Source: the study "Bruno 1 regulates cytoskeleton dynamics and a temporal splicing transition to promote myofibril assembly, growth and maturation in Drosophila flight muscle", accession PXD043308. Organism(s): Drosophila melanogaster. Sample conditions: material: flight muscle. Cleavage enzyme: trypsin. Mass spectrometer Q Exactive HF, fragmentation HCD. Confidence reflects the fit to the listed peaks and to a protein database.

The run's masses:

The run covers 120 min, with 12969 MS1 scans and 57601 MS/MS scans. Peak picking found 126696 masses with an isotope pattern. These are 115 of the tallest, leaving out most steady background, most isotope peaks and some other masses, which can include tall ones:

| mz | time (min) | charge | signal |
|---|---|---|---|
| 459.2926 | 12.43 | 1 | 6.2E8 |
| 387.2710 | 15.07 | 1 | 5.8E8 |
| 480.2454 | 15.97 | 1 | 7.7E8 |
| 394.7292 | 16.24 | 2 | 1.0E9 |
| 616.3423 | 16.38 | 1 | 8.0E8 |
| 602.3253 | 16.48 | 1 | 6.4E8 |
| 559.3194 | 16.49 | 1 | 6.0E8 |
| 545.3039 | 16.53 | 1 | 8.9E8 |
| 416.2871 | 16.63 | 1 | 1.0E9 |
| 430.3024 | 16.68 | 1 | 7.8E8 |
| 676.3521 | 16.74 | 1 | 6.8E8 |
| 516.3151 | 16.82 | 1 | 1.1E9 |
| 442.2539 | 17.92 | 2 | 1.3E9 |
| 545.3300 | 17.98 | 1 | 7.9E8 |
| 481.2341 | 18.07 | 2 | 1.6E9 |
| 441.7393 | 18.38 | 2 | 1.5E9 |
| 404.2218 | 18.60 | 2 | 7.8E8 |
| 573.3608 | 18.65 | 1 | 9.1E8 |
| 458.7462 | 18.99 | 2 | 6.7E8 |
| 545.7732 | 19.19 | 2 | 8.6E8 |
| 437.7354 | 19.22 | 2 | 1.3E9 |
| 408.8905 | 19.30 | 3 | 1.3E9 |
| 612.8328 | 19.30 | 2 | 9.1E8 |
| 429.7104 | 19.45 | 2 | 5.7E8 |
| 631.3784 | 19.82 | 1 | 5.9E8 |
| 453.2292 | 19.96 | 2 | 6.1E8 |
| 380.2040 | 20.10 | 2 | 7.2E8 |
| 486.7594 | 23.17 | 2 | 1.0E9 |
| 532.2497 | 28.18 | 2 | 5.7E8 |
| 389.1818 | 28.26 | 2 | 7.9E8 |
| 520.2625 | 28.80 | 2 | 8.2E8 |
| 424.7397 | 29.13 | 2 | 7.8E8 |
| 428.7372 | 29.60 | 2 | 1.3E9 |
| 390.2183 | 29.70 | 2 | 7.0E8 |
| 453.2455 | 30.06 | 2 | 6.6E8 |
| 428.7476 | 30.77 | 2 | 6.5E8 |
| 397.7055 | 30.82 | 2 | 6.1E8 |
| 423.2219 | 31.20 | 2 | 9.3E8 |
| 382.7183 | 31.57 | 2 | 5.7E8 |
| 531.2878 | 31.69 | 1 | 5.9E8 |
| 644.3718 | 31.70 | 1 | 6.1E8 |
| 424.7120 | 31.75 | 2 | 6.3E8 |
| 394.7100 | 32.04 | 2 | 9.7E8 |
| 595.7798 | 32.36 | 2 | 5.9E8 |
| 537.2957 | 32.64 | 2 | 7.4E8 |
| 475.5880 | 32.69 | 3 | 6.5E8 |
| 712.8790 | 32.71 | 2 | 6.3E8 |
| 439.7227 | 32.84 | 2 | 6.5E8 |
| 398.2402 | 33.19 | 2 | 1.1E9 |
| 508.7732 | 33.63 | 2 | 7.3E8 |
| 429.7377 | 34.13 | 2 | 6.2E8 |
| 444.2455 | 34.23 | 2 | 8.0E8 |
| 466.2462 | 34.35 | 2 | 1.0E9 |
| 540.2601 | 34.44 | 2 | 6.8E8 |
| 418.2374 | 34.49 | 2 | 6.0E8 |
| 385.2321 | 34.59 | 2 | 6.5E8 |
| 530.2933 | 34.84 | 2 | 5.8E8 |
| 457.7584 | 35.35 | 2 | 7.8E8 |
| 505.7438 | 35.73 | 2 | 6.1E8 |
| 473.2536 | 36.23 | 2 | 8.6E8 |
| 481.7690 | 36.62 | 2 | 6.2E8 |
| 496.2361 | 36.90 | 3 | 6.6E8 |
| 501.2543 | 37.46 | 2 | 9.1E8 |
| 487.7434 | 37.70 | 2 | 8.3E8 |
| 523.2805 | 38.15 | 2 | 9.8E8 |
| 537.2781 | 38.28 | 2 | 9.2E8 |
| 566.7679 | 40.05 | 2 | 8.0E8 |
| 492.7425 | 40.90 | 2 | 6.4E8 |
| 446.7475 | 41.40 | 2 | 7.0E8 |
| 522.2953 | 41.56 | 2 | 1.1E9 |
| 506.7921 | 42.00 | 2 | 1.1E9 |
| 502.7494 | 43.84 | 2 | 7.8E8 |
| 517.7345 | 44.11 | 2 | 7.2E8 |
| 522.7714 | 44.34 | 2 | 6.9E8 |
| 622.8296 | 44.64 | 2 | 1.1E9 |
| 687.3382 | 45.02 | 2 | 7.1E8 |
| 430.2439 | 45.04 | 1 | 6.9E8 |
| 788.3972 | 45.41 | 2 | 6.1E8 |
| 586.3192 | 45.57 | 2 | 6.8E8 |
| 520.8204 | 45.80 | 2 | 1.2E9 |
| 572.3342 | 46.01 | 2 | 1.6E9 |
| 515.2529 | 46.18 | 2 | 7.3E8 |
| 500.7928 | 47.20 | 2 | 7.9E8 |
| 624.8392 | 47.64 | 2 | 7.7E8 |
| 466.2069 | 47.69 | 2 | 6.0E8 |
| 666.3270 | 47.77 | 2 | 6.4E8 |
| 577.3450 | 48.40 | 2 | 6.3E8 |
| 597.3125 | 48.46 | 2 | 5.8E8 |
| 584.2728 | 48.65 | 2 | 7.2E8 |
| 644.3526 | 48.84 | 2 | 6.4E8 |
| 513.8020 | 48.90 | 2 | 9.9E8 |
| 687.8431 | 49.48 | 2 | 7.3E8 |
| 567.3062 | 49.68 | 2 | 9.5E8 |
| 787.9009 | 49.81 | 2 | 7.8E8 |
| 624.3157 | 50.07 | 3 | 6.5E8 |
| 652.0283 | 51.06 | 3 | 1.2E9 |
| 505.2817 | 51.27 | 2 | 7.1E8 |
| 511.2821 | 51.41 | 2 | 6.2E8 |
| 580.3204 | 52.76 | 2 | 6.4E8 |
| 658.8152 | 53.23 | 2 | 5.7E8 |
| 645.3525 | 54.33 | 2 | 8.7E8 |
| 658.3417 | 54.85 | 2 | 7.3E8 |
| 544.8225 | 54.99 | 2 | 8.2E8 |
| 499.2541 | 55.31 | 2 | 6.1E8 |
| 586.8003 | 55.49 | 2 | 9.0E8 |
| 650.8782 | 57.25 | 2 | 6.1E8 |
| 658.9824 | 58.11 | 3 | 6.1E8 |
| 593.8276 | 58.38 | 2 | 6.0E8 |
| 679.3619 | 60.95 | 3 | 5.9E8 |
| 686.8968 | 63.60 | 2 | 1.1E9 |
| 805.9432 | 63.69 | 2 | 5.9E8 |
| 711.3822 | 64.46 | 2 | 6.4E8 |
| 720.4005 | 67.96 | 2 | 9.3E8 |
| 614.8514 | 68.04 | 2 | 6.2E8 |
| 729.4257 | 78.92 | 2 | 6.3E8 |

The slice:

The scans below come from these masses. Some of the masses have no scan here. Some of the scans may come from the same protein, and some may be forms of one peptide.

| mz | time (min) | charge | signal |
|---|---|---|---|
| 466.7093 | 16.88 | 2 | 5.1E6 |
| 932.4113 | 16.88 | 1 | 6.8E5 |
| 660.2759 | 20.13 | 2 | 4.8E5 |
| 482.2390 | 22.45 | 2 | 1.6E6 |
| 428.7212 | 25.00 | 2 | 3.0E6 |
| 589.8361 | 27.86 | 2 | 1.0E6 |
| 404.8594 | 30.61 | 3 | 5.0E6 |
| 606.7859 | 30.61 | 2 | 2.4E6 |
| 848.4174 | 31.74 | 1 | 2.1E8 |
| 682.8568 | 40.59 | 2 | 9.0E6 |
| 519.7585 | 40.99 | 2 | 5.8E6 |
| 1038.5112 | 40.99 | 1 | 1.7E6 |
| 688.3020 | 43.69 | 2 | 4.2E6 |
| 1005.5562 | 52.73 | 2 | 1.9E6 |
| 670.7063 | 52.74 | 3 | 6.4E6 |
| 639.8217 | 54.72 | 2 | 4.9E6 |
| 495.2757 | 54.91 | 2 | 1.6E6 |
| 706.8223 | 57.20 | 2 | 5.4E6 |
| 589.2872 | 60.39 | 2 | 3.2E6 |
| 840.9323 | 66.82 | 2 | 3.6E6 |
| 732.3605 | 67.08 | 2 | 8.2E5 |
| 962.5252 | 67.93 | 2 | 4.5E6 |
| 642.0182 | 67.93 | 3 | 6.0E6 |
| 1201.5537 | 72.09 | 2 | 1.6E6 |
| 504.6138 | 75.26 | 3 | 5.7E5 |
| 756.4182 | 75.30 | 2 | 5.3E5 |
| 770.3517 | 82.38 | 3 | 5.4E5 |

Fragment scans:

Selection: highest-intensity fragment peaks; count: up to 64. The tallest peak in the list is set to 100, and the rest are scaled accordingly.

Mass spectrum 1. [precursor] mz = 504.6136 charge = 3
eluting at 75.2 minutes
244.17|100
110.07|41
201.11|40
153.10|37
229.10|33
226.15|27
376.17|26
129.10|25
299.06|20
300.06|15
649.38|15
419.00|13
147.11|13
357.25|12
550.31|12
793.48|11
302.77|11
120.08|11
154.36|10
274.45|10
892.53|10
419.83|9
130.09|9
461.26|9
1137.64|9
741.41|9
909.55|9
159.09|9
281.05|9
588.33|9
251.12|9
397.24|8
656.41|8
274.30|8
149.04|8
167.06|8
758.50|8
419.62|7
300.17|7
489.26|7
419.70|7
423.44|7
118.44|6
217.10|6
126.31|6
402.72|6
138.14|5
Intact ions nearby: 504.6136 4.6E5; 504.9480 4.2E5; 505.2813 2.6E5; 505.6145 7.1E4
Annotated peaks:
- 147.11: y(1)
- 244.17: y(2)
- 357.25: y(3)
- 656.41: y(5)
- 793.48: y(6)
- 397.24: y(6) 2+
- 892.53: y(7)
- 229.10: b(2)
- 129.10: y(1)-H2O
- 130.09: y(1)-NH3
- 226.15: y(2)-H2O
- 201.11: a(2)
- 300.17: internal LW
- 376.17: internal PMF
- 489.26: internal PMFL
- 550.31: internal HLWL
- 588.33: internal PMFLV
- 110.07: immonium H
- 120.08: immonium F
- 159.09: immonium W
Candidate: MPMFLVHLWLPK
P(correct): 99%
Protein: NADH-ubiquinone oxidoreductase chain 4 (mt:ND4, P18931)

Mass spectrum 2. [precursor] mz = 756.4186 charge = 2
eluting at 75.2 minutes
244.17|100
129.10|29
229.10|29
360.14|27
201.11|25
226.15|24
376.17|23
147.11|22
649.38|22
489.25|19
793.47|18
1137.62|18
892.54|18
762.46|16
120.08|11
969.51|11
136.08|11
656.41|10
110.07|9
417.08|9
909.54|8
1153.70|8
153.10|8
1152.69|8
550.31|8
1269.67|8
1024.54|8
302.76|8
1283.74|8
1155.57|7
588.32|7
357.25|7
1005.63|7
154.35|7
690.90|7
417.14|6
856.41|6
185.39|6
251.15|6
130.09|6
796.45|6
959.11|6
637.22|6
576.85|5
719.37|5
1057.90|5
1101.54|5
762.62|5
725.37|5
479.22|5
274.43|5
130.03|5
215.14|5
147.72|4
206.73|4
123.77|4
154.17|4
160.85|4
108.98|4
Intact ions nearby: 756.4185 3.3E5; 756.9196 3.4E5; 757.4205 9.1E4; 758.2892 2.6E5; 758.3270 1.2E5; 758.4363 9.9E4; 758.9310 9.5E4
The same neutral mass as scan 1, in a different charge state and at about the same time. The peaks in common include scan 1's b(2), y(1), y(2), y(3), y(5), y(6) and y(7).
Annotated peaks:
- 147.11: y(1)
- 244.17: y(2)
- 357.25: y(3)
- 656.41: y(5)
- 793.47: y(6)
- 892.54: y(7)
- 1005.63: y(8)
- 1152.69: y(9)
- 576.85: y(9) 2+
- 1283.74: y(10)
- 690.90: y(11) 2+
- 229.10: b(2)
- 360.14: b(3)
- 719.37: b(6)
- 856.41: b(7)
- 969.51: b(8)
- 1155.57: b(9)
- 129.10: y(1)-H2O
- 130.09: y(1)-NH3
- 226.15: y(2)-H2O
- 201.11: a(2)
- 251.15: internal HL
- 376.17: internal PMF
- 489.25: internal PMFL
- 550.31: internal HLWL
- 588.32: internal PMFLV
- 110.07: immonium H
- 120.08: immonium F
Candidate: MPMFLVHLWLPK
P(correct): 99%
Protein: NADH-ubiquinone oxidoreductase chain 4 (mt:ND4, P18931)

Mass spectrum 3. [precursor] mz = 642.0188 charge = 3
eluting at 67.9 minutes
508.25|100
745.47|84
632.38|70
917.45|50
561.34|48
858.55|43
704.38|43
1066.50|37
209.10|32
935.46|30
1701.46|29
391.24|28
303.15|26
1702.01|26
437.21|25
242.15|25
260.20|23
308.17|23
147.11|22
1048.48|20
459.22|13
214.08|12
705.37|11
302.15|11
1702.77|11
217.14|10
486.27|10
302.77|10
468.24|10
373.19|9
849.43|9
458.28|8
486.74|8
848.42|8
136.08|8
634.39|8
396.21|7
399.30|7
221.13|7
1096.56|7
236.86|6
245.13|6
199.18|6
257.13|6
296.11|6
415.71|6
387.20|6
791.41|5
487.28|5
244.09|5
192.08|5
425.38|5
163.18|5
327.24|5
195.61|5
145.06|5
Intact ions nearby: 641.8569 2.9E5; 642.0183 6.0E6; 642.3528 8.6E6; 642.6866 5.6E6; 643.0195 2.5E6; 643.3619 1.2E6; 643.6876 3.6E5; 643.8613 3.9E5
Annotated peaks:
- 147.11: y(1)
- 260.20: y(2)
- 391.24: y(3)
- 561.34: y(5)
- 632.38: y(6)
- 745.47: y(7)
- 858.55: y(8)
- 209.10: b(2)
- 308.17: b(3)
- 437.21: b(4)
- 508.25: b(5)
- 303.15: b(6) 2+
- 704.38: b(7)
- 791.41: b(8)
- 396.21: b(8) 2+
- 848.42: b(9)
- 935.46: b(10)
- 468.24: b(10) 2+
- 1066.50: b(11)
- 387.20: b(8)-H2O 2+
- 415.71: b(9)-H2O 2+
- 917.45: b(10)-H2O
- 459.22: b(10)-H2O 2+
- 1048.48: b(11)-H2O
- 145.06: internal SG
- 217.14: internal MI-CO
- 242.15: internal LAG
- 245.13: internal MI
- 302.15: internal GIM
- 373.19: internal AGIM
Candidate: AHVEAPVSGSMILAGIMLK
P(correct): 99%
Protein: NADH-ubiquinone oxidoreductase chain 4 (mt:ND4, P18931)

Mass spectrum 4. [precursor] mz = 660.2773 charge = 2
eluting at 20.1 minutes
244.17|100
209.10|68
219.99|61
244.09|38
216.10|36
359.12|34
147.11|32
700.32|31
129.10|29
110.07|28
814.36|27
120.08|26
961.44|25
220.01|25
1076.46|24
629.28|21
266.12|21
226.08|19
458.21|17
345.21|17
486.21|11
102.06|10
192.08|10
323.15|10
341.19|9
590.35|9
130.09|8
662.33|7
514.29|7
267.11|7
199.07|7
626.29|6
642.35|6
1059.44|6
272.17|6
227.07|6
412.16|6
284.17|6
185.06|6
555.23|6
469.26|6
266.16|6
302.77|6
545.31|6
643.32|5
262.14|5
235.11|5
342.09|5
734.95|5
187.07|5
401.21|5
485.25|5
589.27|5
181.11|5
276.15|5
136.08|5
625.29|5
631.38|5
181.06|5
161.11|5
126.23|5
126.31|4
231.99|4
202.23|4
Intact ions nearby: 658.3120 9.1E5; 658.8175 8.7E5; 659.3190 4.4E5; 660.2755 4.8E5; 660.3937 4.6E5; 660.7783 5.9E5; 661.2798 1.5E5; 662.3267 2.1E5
Annotated peaks:
- 147.11: y(1)
- 284.17: y(2)
- 341.19: y(3)
- 469.26: y(4)
- 629.28: y(5)
- 700.32: y(6)
- 814.36: y(7)
- 961.44: y(8)
- 1076.46: y(9)
- 244.09: b(2)
- 359.12: b(3)
- 129.10: y(1)-H2O
- 130.09: y(1)-NH3
- 266.16: y(2)-H2O
- 1059.44: y(9)-NH3
- 226.08: b(2)-H2O
- 227.07: b(2)-NH3
- 342.09: b(3)-NH3
- 216.10: a(2)
- 323.15: internal QGH
- 102.06: immonium E
- 110.07: immonium H
- 120.08: immonium F
Candidate: NEDFNAC[Carbamidomethyl]QGHK
P(correct): 99%
Protein: Tubulin tyrosine ligase-like 4B, isoform B (TTLL4B, Q9VQV6)

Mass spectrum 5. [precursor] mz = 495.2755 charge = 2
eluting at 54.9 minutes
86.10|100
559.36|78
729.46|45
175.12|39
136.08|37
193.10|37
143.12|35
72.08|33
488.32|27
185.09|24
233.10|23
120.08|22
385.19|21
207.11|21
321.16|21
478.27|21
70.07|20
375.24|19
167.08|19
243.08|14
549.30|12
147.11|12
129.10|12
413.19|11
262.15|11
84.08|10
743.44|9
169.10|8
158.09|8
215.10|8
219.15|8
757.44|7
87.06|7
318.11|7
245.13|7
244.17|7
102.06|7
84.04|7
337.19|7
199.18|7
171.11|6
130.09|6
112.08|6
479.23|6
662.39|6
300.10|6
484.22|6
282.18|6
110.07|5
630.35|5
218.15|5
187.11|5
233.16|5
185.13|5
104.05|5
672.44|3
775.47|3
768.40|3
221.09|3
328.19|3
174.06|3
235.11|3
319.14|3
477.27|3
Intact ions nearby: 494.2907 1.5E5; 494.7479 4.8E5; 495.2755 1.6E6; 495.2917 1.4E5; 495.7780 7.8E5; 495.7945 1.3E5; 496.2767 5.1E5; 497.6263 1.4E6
Annotated peaks:
- 175.12: y(1)
- 262.15: y(2)
- 375.24: y(3)
- 488.32: y(4)
- 559.36: y(5)
- 672.44: y(6)
- 729.46: y(7)
- 318.11: b(3)
- 158.09: y(1)-NH3
- 245.13: y(2)-NH3
- 243.08: b(2)-H2O
- 300.10: b(3)-H2O
- 413.19: b(4)-H2O
- 484.22: b(5)-H2O
- 102.06: a(1)
- 233.10: a(2)
- 143.12: internal GI-CO
- 171.11: internal GI
- 185.13: internal IA
- 84.04: immonium E-H2O
- 86.10: immonium L/I
- 104.05: immonium M
Candidate: EMGIALLSR
P(correct): 99%
Protein: Tubulin tyrosine ligase-like 4B, isoform B (TTLL4B, Q9VQV6)

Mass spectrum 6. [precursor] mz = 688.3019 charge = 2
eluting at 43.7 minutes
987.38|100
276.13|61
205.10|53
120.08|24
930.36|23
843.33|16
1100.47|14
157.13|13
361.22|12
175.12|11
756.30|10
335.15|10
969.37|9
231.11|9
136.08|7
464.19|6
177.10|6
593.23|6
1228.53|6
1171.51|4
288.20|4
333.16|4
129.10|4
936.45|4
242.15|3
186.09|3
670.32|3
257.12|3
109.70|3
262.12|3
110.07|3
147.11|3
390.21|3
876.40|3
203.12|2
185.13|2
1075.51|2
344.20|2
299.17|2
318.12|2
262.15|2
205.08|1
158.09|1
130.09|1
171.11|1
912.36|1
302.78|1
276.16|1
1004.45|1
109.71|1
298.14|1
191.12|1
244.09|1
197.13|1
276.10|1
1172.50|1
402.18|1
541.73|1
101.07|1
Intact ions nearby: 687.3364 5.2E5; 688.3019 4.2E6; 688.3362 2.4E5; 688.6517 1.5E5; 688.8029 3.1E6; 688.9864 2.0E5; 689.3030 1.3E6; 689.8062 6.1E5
Annotated peaks:
- 175.12: y(1)
- 335.15: y(2)
- 464.19: y(3)
- 593.23: y(4)
- 756.30: y(5)
- 843.33: y(6)
- 930.36: y(7)
- 987.38: y(8)
- 1100.47: y(9)
- 1171.51: y(10)
- 1228.53: y(11)
- 205.10: b(2)
- 276.13: b(3)
- 158.09: y(1)-NH3
- 318.12: y(2)-NH3
- 912.36: y(7)-H2O
- 969.37: y(8)-H2O
- 541.73: y(9)-H2O 2+
- 177.10: a(2)
- 157.13: internal AI-CO
- 171.11: internal IG
- 185.13: internal AI
- 242.15: internal GAI
- 299.17: internal GAIG
- 120.08: immonium F
- 136.08: immonium Y
Candidate: FGAIGSSYEEC[Carbamidomethyl]R
P(correct): 99%
Protein: Dipeptidyl peptidase 3 (DppIII, Q9VHR8)

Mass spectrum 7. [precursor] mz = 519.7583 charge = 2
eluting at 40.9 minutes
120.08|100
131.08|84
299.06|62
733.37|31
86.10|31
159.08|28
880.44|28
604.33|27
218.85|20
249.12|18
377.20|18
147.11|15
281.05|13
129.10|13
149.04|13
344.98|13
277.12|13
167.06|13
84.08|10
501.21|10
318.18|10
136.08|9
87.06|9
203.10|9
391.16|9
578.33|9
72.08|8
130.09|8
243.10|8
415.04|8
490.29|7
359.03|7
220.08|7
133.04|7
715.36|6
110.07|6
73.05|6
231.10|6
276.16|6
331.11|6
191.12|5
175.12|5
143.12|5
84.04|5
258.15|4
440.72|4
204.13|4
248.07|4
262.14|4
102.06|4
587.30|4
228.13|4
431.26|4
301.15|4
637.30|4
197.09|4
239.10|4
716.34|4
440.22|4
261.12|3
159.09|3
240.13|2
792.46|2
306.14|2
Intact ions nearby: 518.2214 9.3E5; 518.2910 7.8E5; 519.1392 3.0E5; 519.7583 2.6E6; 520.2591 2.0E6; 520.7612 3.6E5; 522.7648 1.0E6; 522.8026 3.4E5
Annotated peaks:
- 147.11: y(1)
- 276.16: y(2)
- 377.20: y(3)
- 490.29: y(4)
- 604.33: y(5)
- 733.37: y(6)
- 880.44: y(7)
- 440.72: y(7) 2+
- 159.08: b(2)
- 306.14: b(3)
- 129.10: y(1)-H2O
- 130.09: y(1)-NH3
- 258.15: y(2)-H2O
- 715.36: y(6)-H2O
- 716.34: y(6)-NH3
- 131.08: a(2)
- 203.10: internal TE-CO
- 228.13: internal NL
- 231.10: internal TE
- 249.12: internal FE-CO
- 277.12: internal FE
- 391.16: internal FEN
- 84.04: immonium E-H2O
- 84.08: immonium K-NH3
- 86.10: immonium L/I
- 87.06: immonium N
- 102.06: immonium E
- 120.08: immonium F
Candidate: SAFENLTEK
P(correct): 99%
Protein: Dipeptidyl peptidase 3 (DppIII, Q9VHR8)
Further peaks fit a co-eluting peptide: C[Carbamidomethyl]STIFINGK/2 at m/z 520.26, with y(2) 204.13, b(2) 248.07, y(3) 318.18, y(4) 431.26, y(5) 578.33, y(7) 792.46

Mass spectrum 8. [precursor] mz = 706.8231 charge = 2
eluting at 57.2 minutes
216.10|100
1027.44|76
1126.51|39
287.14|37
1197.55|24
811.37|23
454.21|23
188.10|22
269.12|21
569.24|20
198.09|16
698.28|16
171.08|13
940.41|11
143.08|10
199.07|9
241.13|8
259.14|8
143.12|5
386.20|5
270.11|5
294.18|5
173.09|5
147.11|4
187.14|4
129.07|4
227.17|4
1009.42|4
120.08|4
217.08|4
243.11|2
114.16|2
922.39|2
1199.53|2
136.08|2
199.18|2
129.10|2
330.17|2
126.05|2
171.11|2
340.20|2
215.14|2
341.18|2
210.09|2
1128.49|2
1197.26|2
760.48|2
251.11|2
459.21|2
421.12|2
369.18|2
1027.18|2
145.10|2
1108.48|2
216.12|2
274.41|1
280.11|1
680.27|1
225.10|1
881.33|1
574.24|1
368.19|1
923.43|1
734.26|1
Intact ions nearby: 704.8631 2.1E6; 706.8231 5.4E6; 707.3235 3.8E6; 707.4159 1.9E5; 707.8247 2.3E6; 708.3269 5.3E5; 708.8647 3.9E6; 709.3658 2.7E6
Annotated peaks:
- 147.11: y(1)
- 294.18: y(2)
- 454.21: y(3)
- 569.24: y(4)
- 698.28: y(5)
- 811.37: y(6)
- 940.41: y(7)
- 1027.44: y(8)
- 1126.51: y(9)
- 1197.55: y(10)
- 216.10: b(2)
- 287.14: b(3)
- 386.20: b(4)
- 129.10: y(1)-H2O
- 680.27: y(5)-H2O
- 922.39: y(7)-H2O
- 198.09: b(2)-H2O
- 199.07: b(2)-NH3
- 269.12: b(3)-H2O
- 270.11: b(3)-NH3
- 368.19: b(4)-H2O
- 369.18: b(4)-NH3
- 188.10: a(2)
- 259.14: a(3)
- 143.12: internal AV-CO
- 145.10: internal TA-CO
- 171.11: internal AV
- 173.09: internal TA
- 217.08: internal SE
- 330.17: internal SEL
- 459.21: internal SELE
- 120.08: immonium F
Candidate: NTAVSELEDC[Carbamidomethyl]FK
P(correct): 99%
Protein: V-type proton ATPase subunit F 1 (Vha14-1, Q24583)

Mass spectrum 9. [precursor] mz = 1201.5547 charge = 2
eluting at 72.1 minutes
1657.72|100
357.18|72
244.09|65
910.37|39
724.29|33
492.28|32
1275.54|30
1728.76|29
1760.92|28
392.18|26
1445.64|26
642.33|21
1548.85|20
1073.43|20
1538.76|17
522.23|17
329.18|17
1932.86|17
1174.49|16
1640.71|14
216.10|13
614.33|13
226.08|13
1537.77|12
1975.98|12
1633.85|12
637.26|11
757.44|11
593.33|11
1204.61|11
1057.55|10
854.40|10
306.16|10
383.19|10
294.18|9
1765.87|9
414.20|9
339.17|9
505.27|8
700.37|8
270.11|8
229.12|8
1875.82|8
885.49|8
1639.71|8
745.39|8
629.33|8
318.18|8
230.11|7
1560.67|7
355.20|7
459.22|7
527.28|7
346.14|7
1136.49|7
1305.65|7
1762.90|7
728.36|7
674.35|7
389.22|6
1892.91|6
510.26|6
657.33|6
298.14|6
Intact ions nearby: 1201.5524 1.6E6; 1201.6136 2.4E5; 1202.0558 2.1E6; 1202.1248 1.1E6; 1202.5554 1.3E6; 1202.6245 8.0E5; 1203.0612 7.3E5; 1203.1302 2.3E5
Annotated peaks:
- 522.23: y(4)
- 637.26: y(5)
- 724.29: y(6)
- 910.37: y(7)
- 1073.43: y(8)
- 1174.49: y(9)
- 1275.54: y(10)
- 1445.64: y(12)
- 1560.67: y(13)
- 1657.72: y(14)
- 1728.76: y(15)
- 1875.82: y(16)
- 1932.86: y(17)
- 244.09: b(2)
- 357.18: b(3)
- 527.28: b(5)
- 674.35: b(6)
- 745.39: b(7)
- 1765.87: b(16)
- 1639.71: y(14)-H2O
- 1640.71: y(14)-NH3
- 226.08: b(2)-H2O
- 339.17: b(3)-H2O
- 510.26: b(5)-NH3
- 657.33: b(6)-NH3
- 728.36: b(7)-NH3
- 216.10: a(2)
- 329.18: a(3)
- 270.11: internal PDG
- 318.18: internal LGF
- 383.19: internal PDGI
- 389.22: internal LGFA
Candidate: NEILGFAPDGITTYWSDNC[Carbamidomethyl]TK
P(correct): 99%
Protein: Dipeptidyl peptidase 3 (DppIII, Q9VHR8)

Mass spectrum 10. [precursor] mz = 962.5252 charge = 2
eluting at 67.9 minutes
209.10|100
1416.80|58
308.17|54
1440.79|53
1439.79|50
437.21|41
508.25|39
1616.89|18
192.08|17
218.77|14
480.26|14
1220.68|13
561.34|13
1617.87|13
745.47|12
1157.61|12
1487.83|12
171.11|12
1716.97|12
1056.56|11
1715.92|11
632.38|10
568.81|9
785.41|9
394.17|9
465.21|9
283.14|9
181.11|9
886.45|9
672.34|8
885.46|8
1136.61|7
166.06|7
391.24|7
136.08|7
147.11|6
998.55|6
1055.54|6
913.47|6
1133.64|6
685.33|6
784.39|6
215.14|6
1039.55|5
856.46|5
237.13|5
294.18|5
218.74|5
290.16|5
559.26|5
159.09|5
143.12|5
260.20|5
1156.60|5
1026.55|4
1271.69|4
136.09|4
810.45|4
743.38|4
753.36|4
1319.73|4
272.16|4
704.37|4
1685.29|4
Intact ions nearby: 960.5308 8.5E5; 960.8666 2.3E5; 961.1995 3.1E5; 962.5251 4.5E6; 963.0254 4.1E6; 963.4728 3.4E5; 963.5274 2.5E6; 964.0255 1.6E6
The same neutral mass as scan 3, in a different charge state and at about the same time. Recurring here: scan 3's b(5), b(7), y(1), y(2), y(3), y(5), y(6) and y(7).
Annotated peaks:
- 147.11: y(1)
- 260.20: y(2)
- 391.24: y(3)
- 561.34: y(5)
- 632.38: y(6)
- 745.47: y(7)
- 1133.64: y(11)
- 1220.68: y(12)
- 1319.73: y(13)
- 1416.80: y(14)
- 1487.83: y(15)
- 1616.89: y(16)
- 1715.92: y(17)
- 209.10: b(2)
- 308.17: b(3)
- 437.21: b(4)
- 508.25: b(5)
- 704.37: b(7)
- 290.16: b(3)-H2O
- 181.11: a(2)
- 480.26: a(5)
- 143.12: internal GI-CO
- 171.11: internal GI
- 237.13: internal HV
- 559.26: internal PVSGSM
Candidate: AHVEAPVSGSMILAGIMLK
P(correct): 99%
Protein: NADH-ubiquinone oxidoreductase chain 4 (mt:ND4, P18931)

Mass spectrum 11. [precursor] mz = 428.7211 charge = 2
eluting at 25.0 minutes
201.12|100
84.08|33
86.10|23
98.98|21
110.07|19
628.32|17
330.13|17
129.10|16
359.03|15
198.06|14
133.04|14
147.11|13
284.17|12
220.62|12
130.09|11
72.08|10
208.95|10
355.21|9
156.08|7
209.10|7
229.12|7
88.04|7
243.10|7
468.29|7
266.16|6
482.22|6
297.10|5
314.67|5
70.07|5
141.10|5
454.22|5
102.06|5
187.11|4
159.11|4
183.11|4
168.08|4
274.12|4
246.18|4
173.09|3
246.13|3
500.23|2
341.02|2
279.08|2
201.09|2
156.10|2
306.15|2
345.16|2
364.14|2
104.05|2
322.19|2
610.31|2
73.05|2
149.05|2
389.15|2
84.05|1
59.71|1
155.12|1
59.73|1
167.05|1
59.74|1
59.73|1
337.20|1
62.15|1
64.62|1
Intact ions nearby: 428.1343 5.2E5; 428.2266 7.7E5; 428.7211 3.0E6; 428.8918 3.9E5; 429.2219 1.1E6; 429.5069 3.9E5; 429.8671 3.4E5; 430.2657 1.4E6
Annotated peaks:
- 147.11: y(1)
- 284.17: y(2)
- 355.21: y(3)
- 468.29: y(4)
- 628.32: y(5)
- 314.67: y(5) 2+
- 229.12: b(2)
- 389.15: b(3)
- 129.10: y(1)-H2O
- 130.09: y(1)-NH3
- 266.16: y(2)-H2O
- 337.20: y(3)-H2O
- 306.15: y(5)-NH3 2+
- 88.04: a(1)
- 201.12: a(2)
- 209.10: internal AH
- 246.13: internal IC[Carbamidomethyl]-CO
- 274.12: internal IC[Carbamidomethyl]
- 322.19: internal LAH
- 345.16: internal C[Carbamidomethyl]LA
- 482.22: internal C[Carbamidomethyl]LAH
- 84.08: immonium K-NH3
- 86.10: immonium L/I
- 110.07: immonium H
- 133.04: immonium C(cam)
Candidate: DIC[Carbamidomethyl]LAHK
P(correct): 99%
Protein: Dipeptidyl peptidase 3 (DppIII, Q9VHR8)

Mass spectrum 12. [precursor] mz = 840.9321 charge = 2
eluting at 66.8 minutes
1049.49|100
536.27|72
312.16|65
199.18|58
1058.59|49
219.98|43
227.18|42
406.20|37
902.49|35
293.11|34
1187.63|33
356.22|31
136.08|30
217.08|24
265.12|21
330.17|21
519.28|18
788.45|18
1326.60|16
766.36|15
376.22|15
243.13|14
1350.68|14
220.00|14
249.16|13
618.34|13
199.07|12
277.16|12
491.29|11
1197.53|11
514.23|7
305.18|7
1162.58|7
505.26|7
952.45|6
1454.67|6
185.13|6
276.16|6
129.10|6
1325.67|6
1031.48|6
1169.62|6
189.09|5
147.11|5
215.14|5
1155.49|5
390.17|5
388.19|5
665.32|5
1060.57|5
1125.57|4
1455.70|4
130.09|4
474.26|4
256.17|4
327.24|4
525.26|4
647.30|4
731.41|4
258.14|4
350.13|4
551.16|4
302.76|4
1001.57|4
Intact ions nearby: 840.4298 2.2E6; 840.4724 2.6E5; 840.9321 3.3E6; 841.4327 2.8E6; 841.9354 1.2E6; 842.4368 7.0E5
Annotated peaks:
- 147.11: y(1)
- 276.16: y(2)
- 536.27: y(4)
- 665.32: y(5)
- 766.36: y(6)
- 952.45: y(7)
- 1049.49: y(8)
- 525.26: y(8) 2+
- 1162.58: y(9)
- 1454.67: y(11)
- 227.18: b(2)
- 356.22: b(3)
- 519.28: b(4)
- 129.10: y(1)-H2O
- 130.09: y(1)-NH3
- 258.14: y(2)-H2O
- 647.30: y(5)-H2O
- 1031.48: y(8)-H2O
- 199.18: a(2)
- 388.19: internal IEY-H2O
- 390.17: internal EPY
- 406.20: internal IEY
- 514.23: internal PWTE
- 136.08: immonium Y
Candidate: LIEYLPWTEPYEK
P(correct): 99%
Protein: Dipeptidyl peptidase 3 (DppIII, Q9VHR8)

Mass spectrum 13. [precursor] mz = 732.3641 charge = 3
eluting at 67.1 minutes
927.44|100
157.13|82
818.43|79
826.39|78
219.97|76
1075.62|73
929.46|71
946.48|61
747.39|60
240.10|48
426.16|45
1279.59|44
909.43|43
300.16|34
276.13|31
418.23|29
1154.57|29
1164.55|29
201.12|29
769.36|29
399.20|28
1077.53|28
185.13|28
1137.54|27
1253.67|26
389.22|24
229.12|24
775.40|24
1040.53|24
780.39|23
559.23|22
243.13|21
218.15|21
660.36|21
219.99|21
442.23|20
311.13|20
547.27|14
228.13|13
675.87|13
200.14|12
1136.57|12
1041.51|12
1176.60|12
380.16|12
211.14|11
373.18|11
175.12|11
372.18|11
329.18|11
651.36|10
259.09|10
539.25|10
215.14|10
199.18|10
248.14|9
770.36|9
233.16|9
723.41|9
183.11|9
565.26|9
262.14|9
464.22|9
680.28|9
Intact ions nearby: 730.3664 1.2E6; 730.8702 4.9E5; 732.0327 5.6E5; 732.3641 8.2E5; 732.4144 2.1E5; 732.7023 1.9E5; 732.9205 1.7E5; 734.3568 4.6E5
Annotated peaks:
- 262.14: y(2)
- 399.20: y(3)
- 559.23: y(4)
- 769.36: y(6)
- 826.39: y(7)
- 464.22: y(8) 2+
- 927.44: b(8)
- 1040.53: b(9)
- 1154.57: b(10)
- 240.10: b(2)-NH3
- 311.13: b(3)-NH3
- 426.16: b(4)-NH3
- 539.25: b(5)-NH3
- 780.39: b(7)-H2O
- 909.43: b(8)-H2O
- 1137.54: b(10)-NH3
- 300.16: internal ADI
- 329.18: internal NLT
Candidate: QQADILEELNLTGPLC[Carbamidomethyl]HDK isolated at M+1
P(correct): 95%
Protein: Tubulin tyrosine ligase-like 4B, isoform B (TTLL4B, Q9VQV6)

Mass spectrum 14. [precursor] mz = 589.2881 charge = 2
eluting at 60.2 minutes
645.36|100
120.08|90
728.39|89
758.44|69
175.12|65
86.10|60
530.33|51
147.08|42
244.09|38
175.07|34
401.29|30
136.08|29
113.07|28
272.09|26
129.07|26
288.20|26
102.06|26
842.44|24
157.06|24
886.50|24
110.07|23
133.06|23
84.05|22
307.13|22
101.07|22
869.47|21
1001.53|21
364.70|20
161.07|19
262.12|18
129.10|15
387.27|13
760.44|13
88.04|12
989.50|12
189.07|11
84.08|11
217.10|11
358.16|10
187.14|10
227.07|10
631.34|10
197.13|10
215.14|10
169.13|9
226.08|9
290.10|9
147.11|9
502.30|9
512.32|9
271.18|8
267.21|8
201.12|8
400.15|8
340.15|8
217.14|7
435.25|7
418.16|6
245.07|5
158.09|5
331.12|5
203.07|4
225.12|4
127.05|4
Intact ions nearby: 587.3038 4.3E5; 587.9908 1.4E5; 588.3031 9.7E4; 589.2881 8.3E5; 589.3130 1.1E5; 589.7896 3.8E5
Annotated peaks:
- 175.12: y(1)
- 387.27: y(3)
- 502.30: y(4)
- 631.34: y(5)
- 728.39: y(6)
- 364.70: y(6) 2+
- 842.44: y(7)
- 989.50: y(8)
- 189.07: b(2)
- 158.09: y(1)-NH3
- 161.07: a(2)
- 340.15: internal EDL-H2O
- 358.16: internal EDL
- 84.05: immonium E-H2O
- 86.10: immonium L/I
- 88.04: immonium D
- 102.06: immonium E
- 120.08: immonium F
Candidate: GMFNPEDLVR
P(correct): 98%
Protein: V-type proton ATPase subunit F 1 (Vha14-1, Q24583)

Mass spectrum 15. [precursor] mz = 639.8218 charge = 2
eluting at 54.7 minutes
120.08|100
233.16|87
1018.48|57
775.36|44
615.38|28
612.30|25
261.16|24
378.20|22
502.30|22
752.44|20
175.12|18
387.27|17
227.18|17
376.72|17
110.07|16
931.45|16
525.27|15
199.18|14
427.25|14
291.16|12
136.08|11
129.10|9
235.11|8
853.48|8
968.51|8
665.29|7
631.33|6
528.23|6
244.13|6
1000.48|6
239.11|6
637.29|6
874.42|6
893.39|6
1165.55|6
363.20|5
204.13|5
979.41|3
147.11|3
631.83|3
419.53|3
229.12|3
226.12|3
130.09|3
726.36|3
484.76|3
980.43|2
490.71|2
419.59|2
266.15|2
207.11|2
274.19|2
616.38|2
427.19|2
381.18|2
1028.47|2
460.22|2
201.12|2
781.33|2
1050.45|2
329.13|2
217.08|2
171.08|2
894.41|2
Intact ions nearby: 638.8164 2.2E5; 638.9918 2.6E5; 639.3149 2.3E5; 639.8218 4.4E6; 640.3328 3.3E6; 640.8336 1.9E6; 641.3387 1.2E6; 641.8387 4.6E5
Annotated peaks:
- 147.11: y(1)
- 204.13: y(2)
- 291.16: y(3)
- 378.20: y(4)
- 525.27: y(5)
- 612.30: y(6)
- 775.36: y(7)
- 874.42: y(8)
- 931.45: y(9)
- 1018.48: y(10)
- 1165.55: y(11)
- 261.16: b(2)
- 129.10: y(1)-H2O
- 130.09: y(1)-NH3
- 1000.48: y(10)-H2O
- 233.16: a(2)
- 207.11: internal FS-CO
- 226.12: internal SGV-H2O
- 235.11: internal FS
- 244.13: internal SGV
- 120.08: immonium F
- 136.08: immonium Y
Candidate: LFSGVYSFSSGK
P(correct): 99%
Protein: NADH-ubiquinone oxidoreductase chain 4 (mt:ND4, P18931)

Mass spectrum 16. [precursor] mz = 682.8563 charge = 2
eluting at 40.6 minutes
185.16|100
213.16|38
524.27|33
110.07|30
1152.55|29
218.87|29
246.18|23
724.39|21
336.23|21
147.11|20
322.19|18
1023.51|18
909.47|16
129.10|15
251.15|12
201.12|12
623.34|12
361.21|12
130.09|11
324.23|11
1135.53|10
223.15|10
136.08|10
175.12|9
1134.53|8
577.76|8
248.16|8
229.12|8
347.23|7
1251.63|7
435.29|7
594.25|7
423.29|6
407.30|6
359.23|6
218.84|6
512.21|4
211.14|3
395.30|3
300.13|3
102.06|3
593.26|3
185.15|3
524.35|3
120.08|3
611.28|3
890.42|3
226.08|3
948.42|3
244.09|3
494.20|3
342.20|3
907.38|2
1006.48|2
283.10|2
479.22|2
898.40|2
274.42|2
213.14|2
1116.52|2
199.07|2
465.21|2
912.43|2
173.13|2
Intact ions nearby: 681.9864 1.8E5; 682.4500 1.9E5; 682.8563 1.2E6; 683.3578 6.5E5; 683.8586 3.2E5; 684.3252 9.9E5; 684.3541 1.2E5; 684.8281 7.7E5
Annotated peaks:
- 147.11: y(1)
- 246.18: y(2)
- 361.21: y(3)
- 524.27: y(4)
- 623.34: y(5)
- 724.39: y(6)
- 909.47: y(8)
- 1023.51: y(9)
- 1152.55: y(10)
- 1251.63: y(11)
- 213.16: b(2)
- 342.20: b(3)
- 129.10: y(1)-H2O
- 130.09: y(1)-NH3
- 1006.48: y(9)-NH3
- 1134.53: y(10)-H2O
- 1135.53: y(10)-NH3
- 185.16: a(2)
- 173.13: internal TV-CO
- 201.12: internal TV
- 226.08: internal EN-H2O
- 229.12: internal VE
- 244.09: internal EN
- 300.13: internal NGQ
- 479.22: internal TVYD
- 102.06: immonium E
- 136.08: immonium Y
Candidate: IVENGQTVYDVK
P(correct): 99%
Protein: Dipeptidyl peptidase 3 (DppIII, Q9VHR8)

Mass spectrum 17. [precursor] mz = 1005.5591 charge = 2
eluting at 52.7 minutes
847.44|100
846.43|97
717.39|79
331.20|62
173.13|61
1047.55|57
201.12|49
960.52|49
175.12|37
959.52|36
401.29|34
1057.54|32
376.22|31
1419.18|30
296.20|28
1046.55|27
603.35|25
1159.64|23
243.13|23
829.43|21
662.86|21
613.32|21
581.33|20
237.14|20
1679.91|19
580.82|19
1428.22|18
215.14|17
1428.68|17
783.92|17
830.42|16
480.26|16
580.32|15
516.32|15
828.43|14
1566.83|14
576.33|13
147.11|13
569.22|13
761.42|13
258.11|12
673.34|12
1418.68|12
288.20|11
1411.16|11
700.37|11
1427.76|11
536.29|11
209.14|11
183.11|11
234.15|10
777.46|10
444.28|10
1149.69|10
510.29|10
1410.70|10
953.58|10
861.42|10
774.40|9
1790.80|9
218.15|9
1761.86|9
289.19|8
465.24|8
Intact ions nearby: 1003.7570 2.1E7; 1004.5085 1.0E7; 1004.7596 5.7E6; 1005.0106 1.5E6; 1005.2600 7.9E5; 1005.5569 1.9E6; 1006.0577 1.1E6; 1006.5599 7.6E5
Annotated peaks:
- 147.11: y(1)
- 234.15: y(2)
- 331.20: y(3)
- 444.28: y(4)
- 953.58: y(9)
- 1149.69: y(11)
- 237.14: b(2)
- 465.24: b(4)
- 536.29: b(5)
- 673.34: b(6)
- 774.40: b(7)
- 861.42: b(8)
- 1057.54: b(10)
- 613.32: b(12) 2+
- 662.86: b(13) 2+
- 1566.83: b(15)
- 783.92: b(15) 2+
- 1679.91: b(16)
- 209.14: a(2)
- 510.29: internal PAVLE
Candidate: HVIDAHTSPVPAVLEIPSK
P(correct): 99%
Protein: V-type proton ATPase subunit F 1 (Vha14-1, Q24583)

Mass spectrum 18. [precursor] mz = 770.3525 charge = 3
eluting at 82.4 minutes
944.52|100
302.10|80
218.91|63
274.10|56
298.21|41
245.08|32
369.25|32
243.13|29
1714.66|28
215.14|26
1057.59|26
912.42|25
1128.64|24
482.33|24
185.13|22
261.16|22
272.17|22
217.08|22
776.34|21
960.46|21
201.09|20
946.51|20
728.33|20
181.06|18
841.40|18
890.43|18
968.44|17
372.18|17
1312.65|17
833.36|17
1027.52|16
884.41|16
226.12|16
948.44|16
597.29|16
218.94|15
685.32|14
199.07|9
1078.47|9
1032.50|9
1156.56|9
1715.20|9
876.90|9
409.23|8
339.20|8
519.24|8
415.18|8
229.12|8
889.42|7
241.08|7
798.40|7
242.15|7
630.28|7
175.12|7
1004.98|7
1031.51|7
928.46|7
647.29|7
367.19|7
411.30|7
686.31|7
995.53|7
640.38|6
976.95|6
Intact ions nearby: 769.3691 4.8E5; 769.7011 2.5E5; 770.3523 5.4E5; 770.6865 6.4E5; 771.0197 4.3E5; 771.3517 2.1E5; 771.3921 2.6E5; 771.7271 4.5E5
Annotated peaks: -
Candidate: none found

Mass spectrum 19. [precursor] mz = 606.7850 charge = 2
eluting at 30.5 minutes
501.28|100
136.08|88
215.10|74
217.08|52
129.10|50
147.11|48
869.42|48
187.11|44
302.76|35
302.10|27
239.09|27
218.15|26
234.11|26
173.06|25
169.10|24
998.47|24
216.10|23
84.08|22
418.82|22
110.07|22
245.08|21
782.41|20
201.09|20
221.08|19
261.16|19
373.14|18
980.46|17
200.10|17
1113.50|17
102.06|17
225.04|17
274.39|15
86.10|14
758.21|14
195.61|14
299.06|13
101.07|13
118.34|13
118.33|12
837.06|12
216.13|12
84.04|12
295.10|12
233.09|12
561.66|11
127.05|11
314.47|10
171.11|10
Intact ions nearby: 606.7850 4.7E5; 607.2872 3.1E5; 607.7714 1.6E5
Annotated peaks:
- 147.11: y(1)
- 218.15: y(2)
- 501.28: y(4)
- 869.42: y(8)
- 998.47: y(9)
- 1113.50: y(10)
- 215.10: b(2)
- 129.10: y(1)-H2O
- 980.46: y(9)-H2O
- 187.11: a(2)
- 84.04: immonium E-H2O
- 84.08: immonium K-NH3
- 102.06: immonium E
- 110.07: immonium H
Candidate: VDESGSHPWAK
P(correct): 99%
Protein: Dipeptidyl peptidase 3 (DppIII, Q9VHR8)

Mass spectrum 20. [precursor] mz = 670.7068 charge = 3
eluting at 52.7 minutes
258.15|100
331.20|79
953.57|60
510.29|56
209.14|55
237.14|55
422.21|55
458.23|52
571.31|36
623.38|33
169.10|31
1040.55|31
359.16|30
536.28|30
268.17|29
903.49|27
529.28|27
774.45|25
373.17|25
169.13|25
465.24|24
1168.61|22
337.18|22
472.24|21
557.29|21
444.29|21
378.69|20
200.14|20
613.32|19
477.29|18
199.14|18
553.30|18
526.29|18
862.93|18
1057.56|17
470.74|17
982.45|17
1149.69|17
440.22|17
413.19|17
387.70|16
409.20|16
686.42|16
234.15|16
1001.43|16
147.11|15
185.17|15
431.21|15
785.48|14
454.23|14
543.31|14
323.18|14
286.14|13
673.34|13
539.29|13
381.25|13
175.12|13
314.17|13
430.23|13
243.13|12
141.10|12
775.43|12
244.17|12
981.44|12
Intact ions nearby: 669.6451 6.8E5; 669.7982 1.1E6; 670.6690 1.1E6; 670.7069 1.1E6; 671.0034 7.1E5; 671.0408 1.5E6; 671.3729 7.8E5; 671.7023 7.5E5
Same neutral mass as scan 17, in a different charge state and at about the same time. Shared peaks include scan 17's b(6), b(10), b(12) 2+, y(1), y(2), y(3), y(9) and y(11).
Annotated peaks:
- 147.11: y(1)
- 234.15: y(2)
- 331.20: y(3)
- 686.42: y(6)
- 785.48: y(7)
- 953.57: y(9)
- 477.29: y(9) 2+
- 1149.69: y(11)
- 237.14: b(2)
- 465.24: b(4)
- 536.28: b(5)
- 673.34: b(6)
- 337.18: b(6) 2+
- 387.70: b(7) 2+
- 431.21: b(8) 2+
- 1057.56: b(10)
- 529.28: b(10) 2+
- 613.32: b(12) 2+
- 314.17: y(3)-NH3
- 378.69: b(7)-H2O 2+
- 422.21: b(8)-H2O 2+
- 470.74: b(9)-H2O 2+
- 209.14: a(2)
- 141.10: internal PA-CO
- 169.10: internal PA
- 243.13: internal LE
- 268.17: internal VPA
- 286.14: internal TSP
- 381.25: internal PAVL
- 510.29: internal PAVLE
- 623.38: internal PAVLEI
Candidate: HVIDAHTSPVPAVLEIPSK
P(correct): 99%
Protein: V-type proton ATPase subunit F 1 (Vha14-1, Q24583)

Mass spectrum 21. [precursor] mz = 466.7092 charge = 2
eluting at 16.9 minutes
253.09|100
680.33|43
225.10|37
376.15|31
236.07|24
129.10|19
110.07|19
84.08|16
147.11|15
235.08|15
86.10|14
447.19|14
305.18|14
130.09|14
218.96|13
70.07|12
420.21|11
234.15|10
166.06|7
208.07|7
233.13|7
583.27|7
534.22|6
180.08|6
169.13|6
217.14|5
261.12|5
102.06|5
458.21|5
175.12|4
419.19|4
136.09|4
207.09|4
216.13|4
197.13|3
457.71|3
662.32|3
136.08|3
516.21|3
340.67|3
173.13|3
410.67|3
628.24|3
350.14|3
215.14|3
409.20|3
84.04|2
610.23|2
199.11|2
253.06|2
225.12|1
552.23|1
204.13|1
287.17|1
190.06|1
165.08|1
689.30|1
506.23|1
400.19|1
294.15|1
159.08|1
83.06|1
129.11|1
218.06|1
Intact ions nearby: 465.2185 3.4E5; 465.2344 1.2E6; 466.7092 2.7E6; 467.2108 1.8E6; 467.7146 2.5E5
Annotated peaks:
- 147.11: y(1)
- 234.15: y(2)
- 305.18: y(3)
- 420.21: y(4)
- 583.27: y(5)
- 680.33: y(6)
- 340.67: y(6) 2+
- 409.20: y(7) 2+
- 253.09: b(2)
- 350.14: b(3)
- 628.24: b(5)
- 129.10: y(1)-H2O
- 130.09: y(1)-NH3
- 216.13: y(2)-H2O
- 287.17: y(3)-H2O
- 662.32: y(6)-H2O
- 400.19: y(7)-H2O 2+
- 235.08: b(2)-H2O
- 610.23: b(5)-H2O
- 225.10: a(2)
- 457.71: p-H2O 2+
- 159.08: internal AS
- 233.13: internal PY-CO
- 261.12: internal PY
- 376.15: internal PYD
- 447.19: internal PYDA
- 534.22: internal PYDAS
- 70.07: immonium P
- 84.08: immonium K-NH3
- 110.07: immonium H
- 136.08: immonium Y
Candidate: DHPYDASK
P(correct): 99%
Protein: V-type proton ATPase subunit F 1 (Vha14-1, Q24583)

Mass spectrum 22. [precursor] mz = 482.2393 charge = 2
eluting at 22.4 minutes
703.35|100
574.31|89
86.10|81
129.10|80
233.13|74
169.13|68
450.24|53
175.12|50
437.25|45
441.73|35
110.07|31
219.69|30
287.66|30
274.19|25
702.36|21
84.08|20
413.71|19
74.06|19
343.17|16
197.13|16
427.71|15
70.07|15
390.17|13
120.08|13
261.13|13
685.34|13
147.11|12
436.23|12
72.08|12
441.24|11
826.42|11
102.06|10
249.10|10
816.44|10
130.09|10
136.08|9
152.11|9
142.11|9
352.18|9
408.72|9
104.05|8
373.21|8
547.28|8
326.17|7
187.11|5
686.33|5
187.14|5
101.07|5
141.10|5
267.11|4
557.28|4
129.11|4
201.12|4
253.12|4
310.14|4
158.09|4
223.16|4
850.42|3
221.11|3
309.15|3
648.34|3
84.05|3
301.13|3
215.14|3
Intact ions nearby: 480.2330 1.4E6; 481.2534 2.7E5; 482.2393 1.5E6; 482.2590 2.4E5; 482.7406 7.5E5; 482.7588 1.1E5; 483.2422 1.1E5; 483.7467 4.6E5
Annotated peaks:
- 175.12: y(1)
- 274.19: y(2)
- 437.25: y(3)
- 574.31: y(4)
- 287.66: y(4) 2+
- 703.35: y(5)
- 352.18: y(5) 2+
- 816.44: y(6)
- 408.72: y(6) 2+
- 261.13: b(2)
- 390.17: b(3)
- 158.09: y(1)-NH3
- 557.28: y(4)-NH3
- 685.34: y(5)-H2O
- 686.33: y(5)-NH3
- 343.17: y(5)-H2O 2+
- 197.13: b(2)-CH4SO
- 326.17: b(3)-CH4SO
- 233.13: a(2)
- 450.24: p-CH4SO 2+
- 249.10: internal EH-H2O
- 267.11: internal EH
- 301.13: internal HY
- 72.08: immonium V
- 84.05: immonium E-H2O
- 86.10: immonium L/I
- 102.06: immonium E
- 104.05: immonium M
- 110.07: immonium H
- 129.11: immonium R
- 136.08: immonium Y
Candidate: M[Oxidation]IEHYVR
P(correct): 99%
Protein: Dipeptidyl peptidase 3 (DppIII, Q9VHR8)

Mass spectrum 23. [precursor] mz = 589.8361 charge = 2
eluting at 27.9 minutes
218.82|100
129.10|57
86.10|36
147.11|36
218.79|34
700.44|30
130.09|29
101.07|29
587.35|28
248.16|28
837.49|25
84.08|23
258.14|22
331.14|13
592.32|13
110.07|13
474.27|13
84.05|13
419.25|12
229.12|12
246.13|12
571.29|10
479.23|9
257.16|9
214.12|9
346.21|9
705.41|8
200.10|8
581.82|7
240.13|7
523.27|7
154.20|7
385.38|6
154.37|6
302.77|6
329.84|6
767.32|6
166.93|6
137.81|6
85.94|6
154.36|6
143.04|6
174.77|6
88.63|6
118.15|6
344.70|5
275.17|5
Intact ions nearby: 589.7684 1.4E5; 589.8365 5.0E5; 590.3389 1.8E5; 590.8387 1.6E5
Annotated peaks:
- 147.11: y(1)
- 275.17: y(2)
- 346.21: y(3)
- 474.27: y(4)
- 587.35: y(5)
- 700.44: y(6)
- 837.49: y(7)
- 419.25: y(7) 2+
- 214.12: b(2)
- 479.23: b(4)
- 592.32: b(5)
- 705.41: b(6)
- 129.10: y(1)-H2O
- 130.09: y(1)-NH3
- 257.16: y(2)-H2O
- 258.14: y(2)-NH3
- 344.70: b(6)-NH3 2+
- 200.10: internal QA
- 84.05: immonium Q-NH3
- 84.08: immonium K-NH3
- 86.10: immonium L/I
- 101.07: immonium Q
- 110.07: immonium H
Candidate: VNQHLLQAQK
P(correct): 99%
Protein: Dipeptidyl peptidase 3 (DppIII, Q9VHR8)

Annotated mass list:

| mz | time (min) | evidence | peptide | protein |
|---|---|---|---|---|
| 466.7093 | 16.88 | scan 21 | DHPYDASK | Vha14-1 |
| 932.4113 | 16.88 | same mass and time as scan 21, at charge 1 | DHPYDASK | Vha14-1 |
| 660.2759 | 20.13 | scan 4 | NEDFNAC[Carbamidomethyl]QGHK | TTLL4B |
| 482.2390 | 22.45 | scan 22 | M[Oxidation]IEHYVR | DppIII |
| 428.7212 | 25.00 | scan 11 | DIC[Carbamidomethyl]LAHK | DppIII |
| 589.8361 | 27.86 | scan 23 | VNQHLLQAQK | DppIII |
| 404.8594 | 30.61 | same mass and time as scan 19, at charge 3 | VDESGSHPWAK | DppIII |
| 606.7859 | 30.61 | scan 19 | VDESGSHPWAK | DppIII |
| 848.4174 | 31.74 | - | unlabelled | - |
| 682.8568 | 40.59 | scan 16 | IVENGQTVYDVK | DppIII |
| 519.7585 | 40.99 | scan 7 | SAFENLTEK | DppIII |
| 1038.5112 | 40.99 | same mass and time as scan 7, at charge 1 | SAFENLTEK | DppIII |
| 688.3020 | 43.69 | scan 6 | FGAIGSSYEEC[Carbamidomethyl]R | DppIII |
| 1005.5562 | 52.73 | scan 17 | HVIDAHTSPVPAVLEIPSK | Vha14-1 |
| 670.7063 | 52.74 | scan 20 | HVIDAHTSPVPAVLEIPSK | Vha14-1 |
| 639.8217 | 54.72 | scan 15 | LFSGVYSFSSGK | mt:ND4 |
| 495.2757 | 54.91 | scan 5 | EMGIALLSR | TTLL4B |
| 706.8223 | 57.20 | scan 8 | NTAVSELEDC[Carbamidomethyl]FK | Vha14-1 |
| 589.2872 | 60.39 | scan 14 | GMFNPEDLVR | Vha14-1 |
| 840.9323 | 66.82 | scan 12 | LIEYLPWTEPYEK | DppIII |
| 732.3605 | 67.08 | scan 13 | QQADILEELNLTGPLC[Carbamidomethyl]HDK isolated at M+1 | TTLL4B |
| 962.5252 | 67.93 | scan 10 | AHVEAPVSGSMILAGIMLK | mt:ND4 |
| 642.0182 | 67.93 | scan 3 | AHVEAPVSGSMILAGIMLK | mt:ND4 |
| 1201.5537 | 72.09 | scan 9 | NEILGFAPDGITTYWSDNC[Carbamidomethyl]TK | DppIII |
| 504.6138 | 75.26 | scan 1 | MPMFLVHLWLPK | mt:ND4 |
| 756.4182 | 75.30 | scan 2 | MPMFLVHLWLPK | mt:ND4 |
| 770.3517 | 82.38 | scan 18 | unlabelled | - |

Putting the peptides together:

- Scans 1, 2, 3, 10 and 15: 3 peptides of NADH-ubiquinone oxidoreductase chain 4 (mt:ND4, P18931). These scans cover residues 195-225 and 407-418 of its 446 residues.
- Scans 4, 5 and 13: 3 peptides of Tubulin tyrosine ligase-like 4B, isoform B (TTLL4B, Q9VQV6). These scans cover residues 675-685, 799-817 and 913-921 of its 989 residues.
- Scans 6, 7, 9, 11, 12, 16, 19, 22 and 23: 9 peptides of Dipeptidyl peptidase 3 (DppIII, Q9VHR8). These scans cover residues 86-94, 222-242, 267-278, 316-325, 335-341, 411-423, 555-566, 702-712 and 715-721 of its 786 residues.
- Scans 8, 14, 17, 20 and 21: 4 peptides of V-type proton ATPase subunit F 1 (Vha14-1, Q24583). These scans cover residues 46-57, 80-106 and 115-124 of its 124 residues.